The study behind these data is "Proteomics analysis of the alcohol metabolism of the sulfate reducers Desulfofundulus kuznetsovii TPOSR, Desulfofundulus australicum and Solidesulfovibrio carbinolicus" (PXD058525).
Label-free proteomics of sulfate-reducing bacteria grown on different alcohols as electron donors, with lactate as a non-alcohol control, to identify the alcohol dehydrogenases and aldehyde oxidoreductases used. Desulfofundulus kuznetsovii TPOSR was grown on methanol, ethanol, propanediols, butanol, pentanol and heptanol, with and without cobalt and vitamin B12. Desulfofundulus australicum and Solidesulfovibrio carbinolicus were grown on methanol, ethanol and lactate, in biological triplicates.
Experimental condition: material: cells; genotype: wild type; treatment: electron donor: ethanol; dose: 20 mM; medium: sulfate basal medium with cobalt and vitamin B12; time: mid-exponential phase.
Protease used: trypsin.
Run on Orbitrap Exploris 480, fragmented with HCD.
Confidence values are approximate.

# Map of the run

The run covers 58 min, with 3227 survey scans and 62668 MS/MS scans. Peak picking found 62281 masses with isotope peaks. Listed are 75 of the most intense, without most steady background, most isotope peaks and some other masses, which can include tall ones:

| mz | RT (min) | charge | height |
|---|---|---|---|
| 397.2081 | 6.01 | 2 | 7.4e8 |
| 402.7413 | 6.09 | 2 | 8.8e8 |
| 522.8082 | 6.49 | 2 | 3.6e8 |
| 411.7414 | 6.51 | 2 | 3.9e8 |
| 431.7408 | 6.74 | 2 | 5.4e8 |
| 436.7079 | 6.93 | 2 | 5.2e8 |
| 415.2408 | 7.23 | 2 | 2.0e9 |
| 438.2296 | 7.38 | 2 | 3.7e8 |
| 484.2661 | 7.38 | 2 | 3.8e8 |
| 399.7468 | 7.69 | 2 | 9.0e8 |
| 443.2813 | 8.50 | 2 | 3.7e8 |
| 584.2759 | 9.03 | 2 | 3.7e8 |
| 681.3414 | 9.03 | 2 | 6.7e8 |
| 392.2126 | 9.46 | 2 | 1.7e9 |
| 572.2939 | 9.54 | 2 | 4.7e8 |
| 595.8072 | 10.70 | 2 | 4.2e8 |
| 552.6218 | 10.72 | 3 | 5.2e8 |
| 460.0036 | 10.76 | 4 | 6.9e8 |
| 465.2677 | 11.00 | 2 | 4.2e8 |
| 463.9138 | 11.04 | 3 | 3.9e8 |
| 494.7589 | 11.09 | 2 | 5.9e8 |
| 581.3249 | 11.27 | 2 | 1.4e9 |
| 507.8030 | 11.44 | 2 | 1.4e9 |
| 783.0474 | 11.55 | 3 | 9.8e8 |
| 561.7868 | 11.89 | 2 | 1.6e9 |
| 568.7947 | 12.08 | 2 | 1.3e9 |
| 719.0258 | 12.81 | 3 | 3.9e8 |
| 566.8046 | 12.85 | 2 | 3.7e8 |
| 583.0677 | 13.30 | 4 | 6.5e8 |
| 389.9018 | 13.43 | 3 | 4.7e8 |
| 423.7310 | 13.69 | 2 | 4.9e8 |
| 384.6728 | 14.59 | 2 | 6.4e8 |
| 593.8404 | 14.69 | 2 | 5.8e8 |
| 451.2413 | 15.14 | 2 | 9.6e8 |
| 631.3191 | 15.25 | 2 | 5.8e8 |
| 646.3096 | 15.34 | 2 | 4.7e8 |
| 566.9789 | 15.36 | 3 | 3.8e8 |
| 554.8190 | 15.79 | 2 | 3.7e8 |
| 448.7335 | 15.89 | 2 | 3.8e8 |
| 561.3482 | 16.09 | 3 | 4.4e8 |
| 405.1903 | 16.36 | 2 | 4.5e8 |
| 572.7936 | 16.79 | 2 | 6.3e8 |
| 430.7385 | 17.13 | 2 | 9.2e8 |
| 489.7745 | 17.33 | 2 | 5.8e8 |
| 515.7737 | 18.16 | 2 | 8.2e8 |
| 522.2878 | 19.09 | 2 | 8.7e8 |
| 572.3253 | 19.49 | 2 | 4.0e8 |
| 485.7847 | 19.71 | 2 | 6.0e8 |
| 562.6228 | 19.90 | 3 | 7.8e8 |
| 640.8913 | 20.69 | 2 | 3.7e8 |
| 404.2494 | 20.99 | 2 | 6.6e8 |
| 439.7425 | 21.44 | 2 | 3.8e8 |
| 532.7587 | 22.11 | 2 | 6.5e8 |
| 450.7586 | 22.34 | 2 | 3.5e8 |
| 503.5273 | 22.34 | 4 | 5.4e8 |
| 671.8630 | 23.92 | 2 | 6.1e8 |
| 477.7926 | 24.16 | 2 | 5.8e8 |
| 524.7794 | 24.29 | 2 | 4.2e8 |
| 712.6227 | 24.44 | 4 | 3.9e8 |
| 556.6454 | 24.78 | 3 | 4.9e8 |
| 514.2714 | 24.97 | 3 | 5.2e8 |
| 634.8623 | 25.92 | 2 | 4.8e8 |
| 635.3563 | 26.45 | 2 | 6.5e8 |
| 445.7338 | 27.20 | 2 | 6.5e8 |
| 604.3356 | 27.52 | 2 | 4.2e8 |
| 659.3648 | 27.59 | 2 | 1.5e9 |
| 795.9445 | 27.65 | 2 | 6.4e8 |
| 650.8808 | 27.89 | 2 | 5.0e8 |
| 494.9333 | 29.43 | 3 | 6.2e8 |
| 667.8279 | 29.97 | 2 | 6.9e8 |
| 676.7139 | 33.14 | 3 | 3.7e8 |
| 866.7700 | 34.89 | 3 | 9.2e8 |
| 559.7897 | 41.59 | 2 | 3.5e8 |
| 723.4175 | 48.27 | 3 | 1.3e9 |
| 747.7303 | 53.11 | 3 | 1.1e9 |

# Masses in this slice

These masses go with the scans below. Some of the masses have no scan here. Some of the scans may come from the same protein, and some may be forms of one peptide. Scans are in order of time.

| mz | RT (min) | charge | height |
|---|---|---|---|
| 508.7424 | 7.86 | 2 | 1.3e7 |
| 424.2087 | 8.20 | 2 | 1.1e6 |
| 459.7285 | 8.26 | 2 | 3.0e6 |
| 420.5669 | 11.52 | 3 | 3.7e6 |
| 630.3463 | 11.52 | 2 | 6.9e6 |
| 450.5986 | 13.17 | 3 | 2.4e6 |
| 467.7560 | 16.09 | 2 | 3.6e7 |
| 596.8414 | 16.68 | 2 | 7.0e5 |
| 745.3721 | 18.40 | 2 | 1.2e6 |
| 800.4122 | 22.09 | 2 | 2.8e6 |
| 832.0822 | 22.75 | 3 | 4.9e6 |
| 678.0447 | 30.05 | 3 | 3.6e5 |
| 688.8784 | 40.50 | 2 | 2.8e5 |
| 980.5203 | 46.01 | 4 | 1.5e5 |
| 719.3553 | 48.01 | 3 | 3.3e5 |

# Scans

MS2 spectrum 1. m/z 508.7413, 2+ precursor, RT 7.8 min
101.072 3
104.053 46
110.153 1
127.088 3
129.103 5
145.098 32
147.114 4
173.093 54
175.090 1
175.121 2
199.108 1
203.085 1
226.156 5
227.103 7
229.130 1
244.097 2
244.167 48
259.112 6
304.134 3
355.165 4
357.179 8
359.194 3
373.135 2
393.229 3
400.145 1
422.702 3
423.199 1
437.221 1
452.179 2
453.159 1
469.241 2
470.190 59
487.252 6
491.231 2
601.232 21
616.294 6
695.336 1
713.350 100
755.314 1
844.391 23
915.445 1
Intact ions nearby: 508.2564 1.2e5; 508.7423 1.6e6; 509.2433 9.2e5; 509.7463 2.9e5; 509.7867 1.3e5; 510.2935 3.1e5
Labelled peaks:
ion	m/z
y1 +K	147.114
y2 +P	244.167
y3 +D	359.194
y4 +Q	487.252
y5 +E	616.294
y6 +P	713.350
y6++	357.179
y7 +M	844.391
y7++	422.702
b2 +TA	173.093
b3 +M	304.134
y1-H2O	129.103
y2-H2O	226.156
y4-H2O	469.241
y6-H2O	695.336
b7-H2O	755.314
a2	145.098
internal AM-CO	175.090
internal PE-CO	199.108
internal AM	203.085
internal PE	227.103
internal PEQ	355.165
internal EQD	373.135
internal PEQD	470.190
imm(Q)	101.072
imm(M)	104.053
Assignment: TAMPEQDPK (99%)

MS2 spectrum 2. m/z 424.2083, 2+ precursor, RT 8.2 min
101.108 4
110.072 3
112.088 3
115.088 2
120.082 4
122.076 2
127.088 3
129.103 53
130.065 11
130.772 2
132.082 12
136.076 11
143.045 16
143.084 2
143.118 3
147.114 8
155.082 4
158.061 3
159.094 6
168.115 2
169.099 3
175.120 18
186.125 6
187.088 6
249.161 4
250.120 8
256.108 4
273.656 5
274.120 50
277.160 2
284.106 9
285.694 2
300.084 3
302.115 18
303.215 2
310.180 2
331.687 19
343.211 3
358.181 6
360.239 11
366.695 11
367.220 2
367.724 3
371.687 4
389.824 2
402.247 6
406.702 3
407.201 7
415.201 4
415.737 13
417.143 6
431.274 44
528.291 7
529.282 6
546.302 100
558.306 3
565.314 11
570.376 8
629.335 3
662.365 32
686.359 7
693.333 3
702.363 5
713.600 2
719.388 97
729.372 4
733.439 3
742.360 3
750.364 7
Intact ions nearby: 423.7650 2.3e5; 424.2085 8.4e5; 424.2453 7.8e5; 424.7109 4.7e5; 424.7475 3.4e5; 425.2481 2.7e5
Labelled peaks:
ion	m/z
y1 +R	175.120
y2 +K	303.215
y3 +G	360.239
y4 +A	431.274
y5 +D	546.302
y5++	273.656
y6++ +W	366.695
b2 +DW	302.115
b3 +D	417.143
y3-NH3	343.211
y5-H2O	528.291
y6-NH3++	358.181
b2-H2O	284.106
a2	274.120
parent-H2O++	415.201
internal GK	186.125
imm(K)	101.108
imm(R-NH3)	112.088
imm(W)	159.094
Assignment: DWDAGKR (99%)

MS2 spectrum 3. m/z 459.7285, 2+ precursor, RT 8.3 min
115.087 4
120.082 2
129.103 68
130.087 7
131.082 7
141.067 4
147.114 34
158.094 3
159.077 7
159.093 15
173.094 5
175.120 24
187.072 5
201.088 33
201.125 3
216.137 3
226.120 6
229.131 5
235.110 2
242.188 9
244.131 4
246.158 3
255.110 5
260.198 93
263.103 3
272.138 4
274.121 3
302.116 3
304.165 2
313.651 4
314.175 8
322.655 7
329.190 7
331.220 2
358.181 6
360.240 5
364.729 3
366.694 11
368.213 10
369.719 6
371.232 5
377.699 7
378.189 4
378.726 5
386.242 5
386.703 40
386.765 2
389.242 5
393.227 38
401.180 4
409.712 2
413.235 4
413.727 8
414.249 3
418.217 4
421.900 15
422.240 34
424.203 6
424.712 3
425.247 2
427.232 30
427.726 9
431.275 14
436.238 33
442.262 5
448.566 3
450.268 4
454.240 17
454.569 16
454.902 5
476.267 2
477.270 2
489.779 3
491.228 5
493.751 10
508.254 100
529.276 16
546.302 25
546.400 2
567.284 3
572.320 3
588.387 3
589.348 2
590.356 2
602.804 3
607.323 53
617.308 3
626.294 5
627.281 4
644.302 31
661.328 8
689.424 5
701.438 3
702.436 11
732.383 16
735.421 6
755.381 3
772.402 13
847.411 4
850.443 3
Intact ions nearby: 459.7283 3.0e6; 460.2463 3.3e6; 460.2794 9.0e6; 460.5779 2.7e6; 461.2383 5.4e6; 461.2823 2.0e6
Relative to scan 2, the neutral mass is about 71.04 Da heavier. Shared peaks include that scan's y1, y3, y4, y5 and y6++.
Labelled peaks:
ion	m/z
y1 +R	175.120
y3 +GK	360.240
y4 +A	431.275
y5 +D	546.302
y6 +W	732.383
y6++	366.694
y7 +D	847.411
b2 +AD	187.072
y1-NH3	158.094
y4-NH3	414.249
y5-NH3	529.276
y6-NH3++	358.181
a2	159.077
imm(W)	159.093
Assignment: ADWDAGKR (90%)

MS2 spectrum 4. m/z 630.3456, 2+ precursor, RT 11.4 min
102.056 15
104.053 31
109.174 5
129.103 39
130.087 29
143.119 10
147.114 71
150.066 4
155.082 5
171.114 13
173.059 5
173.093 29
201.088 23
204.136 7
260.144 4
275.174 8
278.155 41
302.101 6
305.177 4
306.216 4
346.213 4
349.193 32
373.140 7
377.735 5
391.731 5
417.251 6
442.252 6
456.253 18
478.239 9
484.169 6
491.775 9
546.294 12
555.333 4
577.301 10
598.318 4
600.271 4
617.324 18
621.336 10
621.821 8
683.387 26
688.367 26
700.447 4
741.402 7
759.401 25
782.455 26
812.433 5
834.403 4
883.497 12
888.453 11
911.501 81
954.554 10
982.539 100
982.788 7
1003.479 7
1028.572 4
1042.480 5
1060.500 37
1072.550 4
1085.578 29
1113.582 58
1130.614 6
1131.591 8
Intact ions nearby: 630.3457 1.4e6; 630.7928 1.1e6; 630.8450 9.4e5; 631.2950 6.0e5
Labelled peaks:
ion	m/z
y1 +K	147.114
y2 +M	278.155
y3 +A	349.193
y4 +E	478.239
y5 +V	577.301
y7 +QE	834.403
b2 +AV	171.114
b6	683.387
b7 +V	782.455
b7++	391.731
b8 +E	911.501
b8++	456.253
b9 +A	982.539
b9++	491.775
b10 +M	1113.582
y1-H2O	129.103
y1-NH3	130.087
y2-H2O	260.144
y9-NH3	1072.550
a2	143.119
a10	1085.578
parent-H2O++	621.336
internal EA-CO	173.093
internal EA	201.088
imm(E)	102.056
imm(M)	104.053
Assignment: AVVRQEVEAMK (99%)

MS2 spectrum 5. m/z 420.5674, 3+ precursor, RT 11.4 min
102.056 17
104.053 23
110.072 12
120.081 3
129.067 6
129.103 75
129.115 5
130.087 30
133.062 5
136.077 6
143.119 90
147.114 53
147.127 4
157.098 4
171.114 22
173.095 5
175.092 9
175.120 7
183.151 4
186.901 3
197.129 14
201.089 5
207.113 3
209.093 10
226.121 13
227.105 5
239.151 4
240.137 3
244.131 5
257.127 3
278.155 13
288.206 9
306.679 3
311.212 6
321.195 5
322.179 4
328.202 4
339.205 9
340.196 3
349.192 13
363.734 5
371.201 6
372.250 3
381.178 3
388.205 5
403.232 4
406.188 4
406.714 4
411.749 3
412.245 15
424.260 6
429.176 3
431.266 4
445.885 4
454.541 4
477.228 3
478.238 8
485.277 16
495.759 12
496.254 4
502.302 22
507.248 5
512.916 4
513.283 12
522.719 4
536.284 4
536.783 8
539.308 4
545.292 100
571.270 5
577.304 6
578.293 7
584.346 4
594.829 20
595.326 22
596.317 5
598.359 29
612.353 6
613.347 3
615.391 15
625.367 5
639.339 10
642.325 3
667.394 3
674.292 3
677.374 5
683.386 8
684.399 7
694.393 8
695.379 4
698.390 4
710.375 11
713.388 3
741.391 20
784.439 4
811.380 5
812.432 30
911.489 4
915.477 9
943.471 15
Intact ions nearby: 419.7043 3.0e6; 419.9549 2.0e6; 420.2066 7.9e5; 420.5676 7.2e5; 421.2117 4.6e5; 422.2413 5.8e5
Same neutral mass as scan 4, in a different charge state and at about the same time. Recurring here: scan 4's b2, b6, y1, y2, y3, y4 and y5.
Labelled peaks:
ion	m/z
y1 +K	147.114
y2 +M	278.155
y3 +A	349.192
y4 +E	478.238
y5 +V	577.304
y8++ +RQE	495.759
y9++ +V	545.292
y10++ +V	594.829
b2 +AV	171.114
b6	683.386
y1-H2O	129.103
y1-NH3	130.087
y9-H2O++	536.284
y9-NH3++	536.783
a2	143.119
internal VRQE	513.283
imm(E)	102.056
imm(M)	104.053
imm(R)	129.115
y10++ isotope	595.326
Assignment: AVVRQEVEAMK (99%)

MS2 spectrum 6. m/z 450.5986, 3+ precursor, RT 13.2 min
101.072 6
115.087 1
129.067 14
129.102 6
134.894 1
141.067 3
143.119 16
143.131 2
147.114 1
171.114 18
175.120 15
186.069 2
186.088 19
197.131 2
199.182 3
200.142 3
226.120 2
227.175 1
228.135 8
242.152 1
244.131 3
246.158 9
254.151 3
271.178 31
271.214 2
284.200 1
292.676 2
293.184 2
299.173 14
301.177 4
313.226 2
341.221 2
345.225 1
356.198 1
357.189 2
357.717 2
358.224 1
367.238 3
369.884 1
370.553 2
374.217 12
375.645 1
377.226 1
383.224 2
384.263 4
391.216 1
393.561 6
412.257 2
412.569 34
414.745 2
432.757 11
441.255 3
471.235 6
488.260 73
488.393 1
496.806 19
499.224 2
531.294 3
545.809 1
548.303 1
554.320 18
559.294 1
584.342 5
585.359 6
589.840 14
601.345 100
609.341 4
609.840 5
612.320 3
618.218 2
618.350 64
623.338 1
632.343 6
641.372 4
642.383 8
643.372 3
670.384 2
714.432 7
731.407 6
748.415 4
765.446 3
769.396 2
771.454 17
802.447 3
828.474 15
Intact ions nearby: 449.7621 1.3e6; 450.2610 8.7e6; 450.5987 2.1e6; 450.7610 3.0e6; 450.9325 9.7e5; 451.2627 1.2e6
Labelled peaks:
ion	m/z
y1 +R	175.120
y6	765.446
y6++	383.224
y7++ +V	432.757
y8++ +K	496.806
y9++ +D	554.320
y9+++	369.884
y10++ +A	589.840
y10+++	393.561
y11++ +G	618.350
y11+++	412.569
b2 +LG	171.114
b3 +A	242.152
b6 +DKV	584.342
b6++	292.676
y4-NH3	548.303
y6-NH3	748.415
y6-H2O++	374.217
y9-NH3++	545.809
y11-H2O++	609.341
y11-NH3++	609.840
a2	143.119
Assignment: LGADKVSLAYRR via the M+1 peak (99%)

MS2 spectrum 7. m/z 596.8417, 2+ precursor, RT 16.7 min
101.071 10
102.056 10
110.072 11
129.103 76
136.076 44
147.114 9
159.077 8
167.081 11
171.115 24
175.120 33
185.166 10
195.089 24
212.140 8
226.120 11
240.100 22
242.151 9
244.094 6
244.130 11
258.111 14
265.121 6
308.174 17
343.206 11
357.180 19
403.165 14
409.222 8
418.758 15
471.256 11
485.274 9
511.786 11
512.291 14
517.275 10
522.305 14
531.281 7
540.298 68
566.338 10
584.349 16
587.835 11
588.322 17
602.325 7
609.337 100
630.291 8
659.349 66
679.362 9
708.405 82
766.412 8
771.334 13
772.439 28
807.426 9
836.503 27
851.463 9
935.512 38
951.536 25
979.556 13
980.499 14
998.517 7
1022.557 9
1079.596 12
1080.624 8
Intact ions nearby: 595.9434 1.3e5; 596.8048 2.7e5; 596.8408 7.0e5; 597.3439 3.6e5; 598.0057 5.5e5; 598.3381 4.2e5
Labelled peaks:
ion	m/z
y1 +R	175.120
y3 +AY	409.222
y4 +L	522.305
y5 +S	609.337
y6 +V	708.405
y7 +K	836.503
y7++	418.758
y8 +D	951.536
y9 +A	1022.557
y9++	511.786
y10 +G	1079.596
y10++	540.298
b2 +LG	171.115
b3 +A	242.151
b4 +D	357.180
b5 +K	485.274
b6 +V	584.349
b6-H2O	566.338
parent-H2O++	587.835
parent-NH3++	588.322
internal GAD	244.094
internal DK	244.130
imm(Y)	136.076
y9++ isotope	512.291
Assignment: LGADKVSLAYR (99%)

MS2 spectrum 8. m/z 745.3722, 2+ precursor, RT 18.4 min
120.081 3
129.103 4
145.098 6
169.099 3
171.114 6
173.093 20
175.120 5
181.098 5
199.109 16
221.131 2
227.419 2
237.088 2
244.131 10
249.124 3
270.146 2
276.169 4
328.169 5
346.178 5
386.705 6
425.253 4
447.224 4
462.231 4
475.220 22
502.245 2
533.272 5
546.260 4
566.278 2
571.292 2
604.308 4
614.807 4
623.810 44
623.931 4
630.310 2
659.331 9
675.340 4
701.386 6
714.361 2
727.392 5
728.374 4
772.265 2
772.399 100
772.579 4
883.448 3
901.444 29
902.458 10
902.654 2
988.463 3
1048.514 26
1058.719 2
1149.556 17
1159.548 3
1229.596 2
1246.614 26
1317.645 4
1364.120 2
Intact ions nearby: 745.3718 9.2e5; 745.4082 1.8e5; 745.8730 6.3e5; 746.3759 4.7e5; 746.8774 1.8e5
Labelled peaks:
ion	m/z
y1 +R	175.120
y2 +T	276.169
y4 +GE	462.231
y5 +A	533.272
y6 +A	604.308
y7 +A	675.340
y8 +P	772.399
y8++	386.705
y9 +E	901.444
y10 +F	1048.514
y11 +T	1149.556
y12 +P	1246.614
y12++	623.810
y13 +A	1317.645
y13++	659.331
b2 +TA	173.093
b3 +A	244.131
y11-H2O++	566.278
y12-NH3	1229.596
y12-H2O++	614.807
b6-H2O	571.292
a2	145.098
internal AP	169.099
internal PT-CO	171.114
internal PT-H2O	181.098
internal PT	199.109
internal TF-CO	221.131
internal TF	249.124
internal APT	270.146
internal PTF-H2O	328.169
internal PTF	346.178
internal PTFE	475.220
imm(F)	120.081
Assignment: TAAPTFEPAAAGETR (99%)

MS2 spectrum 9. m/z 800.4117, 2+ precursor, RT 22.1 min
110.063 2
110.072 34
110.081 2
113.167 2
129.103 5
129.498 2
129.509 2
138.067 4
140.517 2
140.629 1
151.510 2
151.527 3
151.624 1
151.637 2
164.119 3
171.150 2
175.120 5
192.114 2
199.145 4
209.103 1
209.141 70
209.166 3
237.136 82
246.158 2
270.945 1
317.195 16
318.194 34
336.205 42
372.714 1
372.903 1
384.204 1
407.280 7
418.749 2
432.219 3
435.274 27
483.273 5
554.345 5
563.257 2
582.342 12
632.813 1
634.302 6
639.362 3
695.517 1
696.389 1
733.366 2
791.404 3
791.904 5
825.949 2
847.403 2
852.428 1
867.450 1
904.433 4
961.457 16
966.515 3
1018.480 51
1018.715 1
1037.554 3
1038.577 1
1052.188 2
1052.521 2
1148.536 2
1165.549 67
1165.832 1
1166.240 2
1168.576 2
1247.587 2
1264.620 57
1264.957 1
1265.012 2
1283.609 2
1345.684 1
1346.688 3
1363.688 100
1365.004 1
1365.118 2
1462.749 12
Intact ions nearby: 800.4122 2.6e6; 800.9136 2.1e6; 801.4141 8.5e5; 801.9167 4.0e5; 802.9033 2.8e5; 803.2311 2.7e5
Labelled peaks:
ion	m/z
y1 +R	175.120
y2 +A	246.158
y3 +A	317.195
y4 +D	432.219
y5 +M	563.257
y6 +A	634.302
y7 +V	733.366
y8 +N	847.403
y9 +G	904.433
y10 +G	961.457
y11 +G	1018.480
y12 +F	1165.549
y13 +V	1264.620
y13++	632.813
y14 +V	1363.688
y15 +V	1462.749
b2 +HV	237.136
b3 +V	336.205
b4 +V	435.274
b5 +F	582.342
b6 +G	639.362
b7 +G	696.389
b9 +GN	867.450
b10 +V	966.515
b11 +A	1037.554
y13-NH3	1247.587
y14-H2O	1345.684
b3-H2O	318.194
a2	209.141
a4	407.280
a5	554.345
parent-H2O++	791.404
parent-NH3++	791.904
internal VV-CO	171.150
internal VV	199.145
imm(H)	110.072
Assignment: HVVVFGGGNVAMDAAR (99%)

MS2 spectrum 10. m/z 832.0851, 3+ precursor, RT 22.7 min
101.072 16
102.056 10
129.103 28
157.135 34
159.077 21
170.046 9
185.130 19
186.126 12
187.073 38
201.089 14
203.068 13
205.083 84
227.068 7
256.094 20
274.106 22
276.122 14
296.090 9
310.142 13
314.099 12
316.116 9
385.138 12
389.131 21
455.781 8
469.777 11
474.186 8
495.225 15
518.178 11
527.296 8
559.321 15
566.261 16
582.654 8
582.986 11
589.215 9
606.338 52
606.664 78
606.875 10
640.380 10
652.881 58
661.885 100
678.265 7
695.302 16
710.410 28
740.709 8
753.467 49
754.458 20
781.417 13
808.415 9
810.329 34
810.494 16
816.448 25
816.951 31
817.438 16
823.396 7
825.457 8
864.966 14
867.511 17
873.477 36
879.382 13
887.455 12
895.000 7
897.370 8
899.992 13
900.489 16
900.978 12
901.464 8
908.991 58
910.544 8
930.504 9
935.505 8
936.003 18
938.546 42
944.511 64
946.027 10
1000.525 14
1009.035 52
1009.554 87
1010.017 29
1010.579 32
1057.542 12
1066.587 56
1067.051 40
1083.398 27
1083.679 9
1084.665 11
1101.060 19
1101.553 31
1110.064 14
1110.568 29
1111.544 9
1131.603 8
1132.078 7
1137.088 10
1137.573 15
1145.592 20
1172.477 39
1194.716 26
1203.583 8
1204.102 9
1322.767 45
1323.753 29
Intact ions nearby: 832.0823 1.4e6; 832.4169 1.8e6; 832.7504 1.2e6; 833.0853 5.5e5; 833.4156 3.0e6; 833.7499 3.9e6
Labelled peaks:
ion	m/z
y2 +DA	205.083
y3 +A	276.122
y7	678.265
y12	1172.477
b2 +AI	185.130
b5 +ADR	527.296
b6 +L	640.380
b7 +L	753.467
b8 +G	810.494
b9 +G	867.511
b10 +A	938.546
b10++	469.777
b13 +AGK	1194.716
b14 +Q	1322.767
b14++	661.885
b15++ +P	710.410
b17++ +PD	816.448
b18++ +N	873.477
b19++ +A	908.991
b20++ +A	944.511
b21++ +E	1009.035
b23++ +DS	1110.064
b24++ +A	1145.592
y2-H2O	187.073
y6-H2O	589.215
y25-NH3++	1203.583
b14-H2O++	652.881
b18-NH3++	864.966
b19-H2O++	899.992
b19-NH3++	900.489
b20-H2O++	935.505
b20-NH3++	936.003
b21-NH3++	1000.525
b22-H2O++	1057.542
b23-H2O++	1101.060
b23-NH3++	1101.553
a2	157.135
internal SA	159.077
internal GK	186.126
internal AE	201.089
internal DS	203.068
internal DSA-H2O	256.094
internal DSA	274.106
internal PPD	310.142
internal AED	316.116
internal DSAD	389.131
internal PPDNA	495.225
internal PPDNAA	566.261
imm(Q)	101.072
imm(E)	102.056
b17++ isotope	816.951
b23++ isotope	1110.568
Assignment: AIADRLLGGAAGKQPPDNAAEDSADA (99%)

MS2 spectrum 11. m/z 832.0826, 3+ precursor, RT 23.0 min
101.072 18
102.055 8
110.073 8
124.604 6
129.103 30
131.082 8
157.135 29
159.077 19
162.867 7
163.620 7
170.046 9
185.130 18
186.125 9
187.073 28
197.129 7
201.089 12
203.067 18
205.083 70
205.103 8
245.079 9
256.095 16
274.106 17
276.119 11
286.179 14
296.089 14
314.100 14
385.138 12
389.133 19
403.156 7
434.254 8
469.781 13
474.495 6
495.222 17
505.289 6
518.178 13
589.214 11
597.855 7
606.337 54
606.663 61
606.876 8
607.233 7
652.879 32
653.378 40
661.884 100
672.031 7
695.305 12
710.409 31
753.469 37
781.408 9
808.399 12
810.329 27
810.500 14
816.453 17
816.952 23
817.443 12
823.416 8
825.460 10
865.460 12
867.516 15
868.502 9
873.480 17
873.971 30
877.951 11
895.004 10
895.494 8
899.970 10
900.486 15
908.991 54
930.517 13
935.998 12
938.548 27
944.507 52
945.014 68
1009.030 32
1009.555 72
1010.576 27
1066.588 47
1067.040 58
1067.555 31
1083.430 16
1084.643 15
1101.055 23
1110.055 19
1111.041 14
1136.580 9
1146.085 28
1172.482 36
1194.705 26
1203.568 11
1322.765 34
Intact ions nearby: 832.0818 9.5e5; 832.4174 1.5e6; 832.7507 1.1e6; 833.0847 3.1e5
The same precursor as scan 10 and at about the same time. Shared peaks include that scan's b18++, b19++, b20++, b21++, b23++, y2, y3 and y12.
Labelled peaks:
ion	m/z
y2 +DA	205.083
y3 +A	276.119
y6 +EDS	607.233
y12	1172.482
y25+++	808.399
b2 +AI	185.130
b7	753.469
b8 +G	810.500
b9 +G	867.516
b9++	434.254
b10 +A	938.548
b10++	469.781
b11++ +A	505.289
b12 +G	1066.588
b13 +K	1194.705
b13++	597.855
b14 +Q	1322.765
b14++	661.884
b15++ +P	710.409
b17++ +PD	816.453
b18++ +N	873.480
b19++ +A	908.991
b20++ +A	944.507
b21++ +E	1009.030
b23++ +DS	1110.055
y2-H2O	187.073
y6-H2O	589.214
y23-H2O++	1111.041
y25-NH3++	1203.568
b14-H2O++	652.879
b14-NH3++	653.378
b19-H2O++	899.970
b19-NH3++	900.486
b20-NH3++	935.998
b23-H2O++	1101.055
b24-H2O++	1136.580
a2	157.135
internal SA-CO	131.082
internal SA	159.077
internal GK	186.125
internal AE	201.089
internal DS	203.067
internal ED	245.079
internal DSA-H2O	256.095
internal DSA	274.106
internal DSAD	389.133
internal PPDNA	495.222
imm(Q)	101.072
imm(E)	102.055
b17++ isotope	816.952
b20++ isotope	945.014
Assignment: AIADRLLGGAAGKQPPDNAAEDSADA (99%)

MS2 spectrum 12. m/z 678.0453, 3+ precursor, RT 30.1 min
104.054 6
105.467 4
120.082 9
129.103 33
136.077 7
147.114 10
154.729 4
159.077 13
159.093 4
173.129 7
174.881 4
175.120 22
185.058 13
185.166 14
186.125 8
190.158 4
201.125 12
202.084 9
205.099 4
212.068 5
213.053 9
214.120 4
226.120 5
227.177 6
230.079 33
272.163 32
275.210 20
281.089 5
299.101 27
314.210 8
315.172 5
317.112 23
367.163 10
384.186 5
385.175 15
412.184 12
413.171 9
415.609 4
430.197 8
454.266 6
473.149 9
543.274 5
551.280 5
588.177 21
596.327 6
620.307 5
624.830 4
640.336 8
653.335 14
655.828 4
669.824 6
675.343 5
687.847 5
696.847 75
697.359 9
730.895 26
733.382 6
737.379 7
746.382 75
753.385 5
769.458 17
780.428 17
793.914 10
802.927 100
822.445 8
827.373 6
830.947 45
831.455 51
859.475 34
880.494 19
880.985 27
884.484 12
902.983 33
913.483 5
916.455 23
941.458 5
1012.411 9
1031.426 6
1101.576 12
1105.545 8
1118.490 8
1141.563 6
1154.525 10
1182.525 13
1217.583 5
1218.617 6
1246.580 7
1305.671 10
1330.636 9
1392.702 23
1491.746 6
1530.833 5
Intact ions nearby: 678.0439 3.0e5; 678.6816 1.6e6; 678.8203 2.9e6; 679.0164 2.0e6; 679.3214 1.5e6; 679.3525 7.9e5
Labelled peaks:
ion	m/z
y1 +R	175.120
y4 +QWM	620.307
y5 +L	733.382
y8 +DKE	1105.545
y9 +L	1218.617
y12++ +GGK	730.895
y13++ +V	780.428
y14++ +T	830.947
y15++ +V	880.494
b2 +TG	159.077
b3 +L	272.163
y14-NH3++	822.445
b5-H2O	454.266
imm(M)	104.054
imm(W)	159.093
y14++ isotope	831.455
Assignment: TGLVTVGGKLDKELQWMR via the M+1 peak (99%)

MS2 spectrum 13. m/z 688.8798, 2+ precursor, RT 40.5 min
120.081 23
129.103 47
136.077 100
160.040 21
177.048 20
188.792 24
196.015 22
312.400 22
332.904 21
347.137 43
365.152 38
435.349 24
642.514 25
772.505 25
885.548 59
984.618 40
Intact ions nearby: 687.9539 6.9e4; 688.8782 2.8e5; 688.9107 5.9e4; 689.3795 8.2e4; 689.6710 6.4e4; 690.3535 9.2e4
Labelled peaks:
ion	m/z
y8	885.548
y9 +V	984.618
y1-H2O	129.103
imm(Y)	136.077
Assignment: GDGYVNDLLAVIK (60%)

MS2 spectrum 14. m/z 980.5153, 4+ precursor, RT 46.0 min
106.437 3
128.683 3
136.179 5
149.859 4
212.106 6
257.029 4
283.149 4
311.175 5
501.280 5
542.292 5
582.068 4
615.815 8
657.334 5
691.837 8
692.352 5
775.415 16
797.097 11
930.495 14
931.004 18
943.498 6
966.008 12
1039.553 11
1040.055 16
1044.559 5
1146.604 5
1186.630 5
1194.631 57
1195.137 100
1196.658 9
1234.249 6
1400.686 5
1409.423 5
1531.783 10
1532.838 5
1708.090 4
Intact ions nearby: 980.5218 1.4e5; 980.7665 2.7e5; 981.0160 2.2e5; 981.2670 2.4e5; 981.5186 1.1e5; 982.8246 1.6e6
Labelled peaks:
ion	m/z
y20++	930.495
y21++ +A	966.008
y22++ +F	1039.553
y25++ +PNV	1194.631
b7	775.415
b9 +PA	943.498
b10 +T	1044.559
b12++ +GE	615.815
b15 +TSI	1531.783
b11-H2O++	542.292
b13-H2O++	657.334
b14-H2O	1400.686
internal PNV	311.175
y20++ isotope	931.004
y22++ isotope	1040.055
y25++ isotope	1195.137
Assignment: RGYIVADPATGETSIPNVFAGGDIVTGAATVISAMGAGRR (60%)

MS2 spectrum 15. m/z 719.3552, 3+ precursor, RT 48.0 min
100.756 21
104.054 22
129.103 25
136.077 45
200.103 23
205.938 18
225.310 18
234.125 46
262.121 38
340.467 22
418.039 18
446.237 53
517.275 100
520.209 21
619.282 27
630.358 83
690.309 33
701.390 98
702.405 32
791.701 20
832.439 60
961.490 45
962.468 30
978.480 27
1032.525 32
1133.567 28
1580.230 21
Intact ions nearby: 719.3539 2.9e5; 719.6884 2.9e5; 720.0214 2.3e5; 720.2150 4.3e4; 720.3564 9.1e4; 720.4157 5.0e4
Labelled peaks:
ion	m/z
y4	446.237
y5 +A	517.275
y6 +L	630.358
y7 +A	701.390
y8 +M	832.439
y9 +E	961.490
y10 +A	1032.525
y11 +T	1133.567
b2 +NF	262.121
b4 +EE	520.209
b5 +V	619.282
b6 +A	690.309
a2	234.125
imm(M)	104.054
imm(Y)	136.077
Assignment: NFEEVALGYTAEMALAEAAR (99%)

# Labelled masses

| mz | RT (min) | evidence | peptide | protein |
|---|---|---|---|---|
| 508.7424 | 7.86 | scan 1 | TAMPEQDPK | gltA |
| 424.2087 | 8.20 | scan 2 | DWDAGKR | UPF0434 protein C3Y92_02835 (A0A4P6HK59) |
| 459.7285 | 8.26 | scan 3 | ADWDAGKR | UPF0434 protein C3Y92_02835 (A0A4P6HK59) |
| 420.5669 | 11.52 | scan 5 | AVVRQEVEAMK | gltA |
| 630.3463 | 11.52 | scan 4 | AVVRQEVEAMK | gltA |
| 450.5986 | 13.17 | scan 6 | LGADKVSLAYRR via the M+1 peak | gltA |
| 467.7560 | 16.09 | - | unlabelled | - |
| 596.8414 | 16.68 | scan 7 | LGADKVSLAYR | gltA |
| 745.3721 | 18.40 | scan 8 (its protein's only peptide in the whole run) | TAAPTFEPAAAGETR | Uncharacterized protein (A0A4V0YRE2) (rests on one peptide) |
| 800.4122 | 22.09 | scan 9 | HVVVFGGGNVAMDAAR | gltA |
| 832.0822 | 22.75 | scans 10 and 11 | AIADRLLGGAAGKQPPDNAAEDSADA | gltA |
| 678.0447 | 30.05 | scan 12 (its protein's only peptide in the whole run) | TGLVTVGGKLDKELQWMR via the M+1 peak | Uncharacterized protein (A0A4V0YRE2) (rests on one peptide) |
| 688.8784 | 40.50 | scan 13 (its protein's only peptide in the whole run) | GDGYVNDLLAVIK (uncertain) | Chemotaxis protein CheW (A0A4V0YQG9), if the peptide is right (rests on one peptide) |
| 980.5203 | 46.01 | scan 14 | RGYIVADPATGETSIPNVFAGGDIVTGAATVISAMGAGRR (uncertain) | gltA, if the peptide is right |
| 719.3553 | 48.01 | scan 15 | NFEEVALGYTAEMALAEAAR | gltA |

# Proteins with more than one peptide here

- Scans 1, 4, 5, 6, 7, 9, 10, 11 and 15: 7 peptides of Glutamate synthase (NADPH), homotetrameric (gltA, A0A4P6HJ32, Solidesulfovibrio carbinolicus). These scans cover residues 15-23, 28-47, 203-213, 294-309, 314-325 and 467-492 of its 492 residues. Scan 14 may belong here too.
- Scans 2 and 3: 2 peptides of UPF0434 protein C3Y92_02835 (C3Y92_02835, A0A4P6HK59, Solidesulfovibrio carbinolicus). These scans cover residues 56-63 of its 71 residues.
- Scans 8 and 12: 2 peptides of Uncharacterized protein (C3Y92_10490, A0A4V0YRE2, Solidesulfovibrio carbinolicus). These scans cover residues 100-117 and 148-162 of its 167 residues.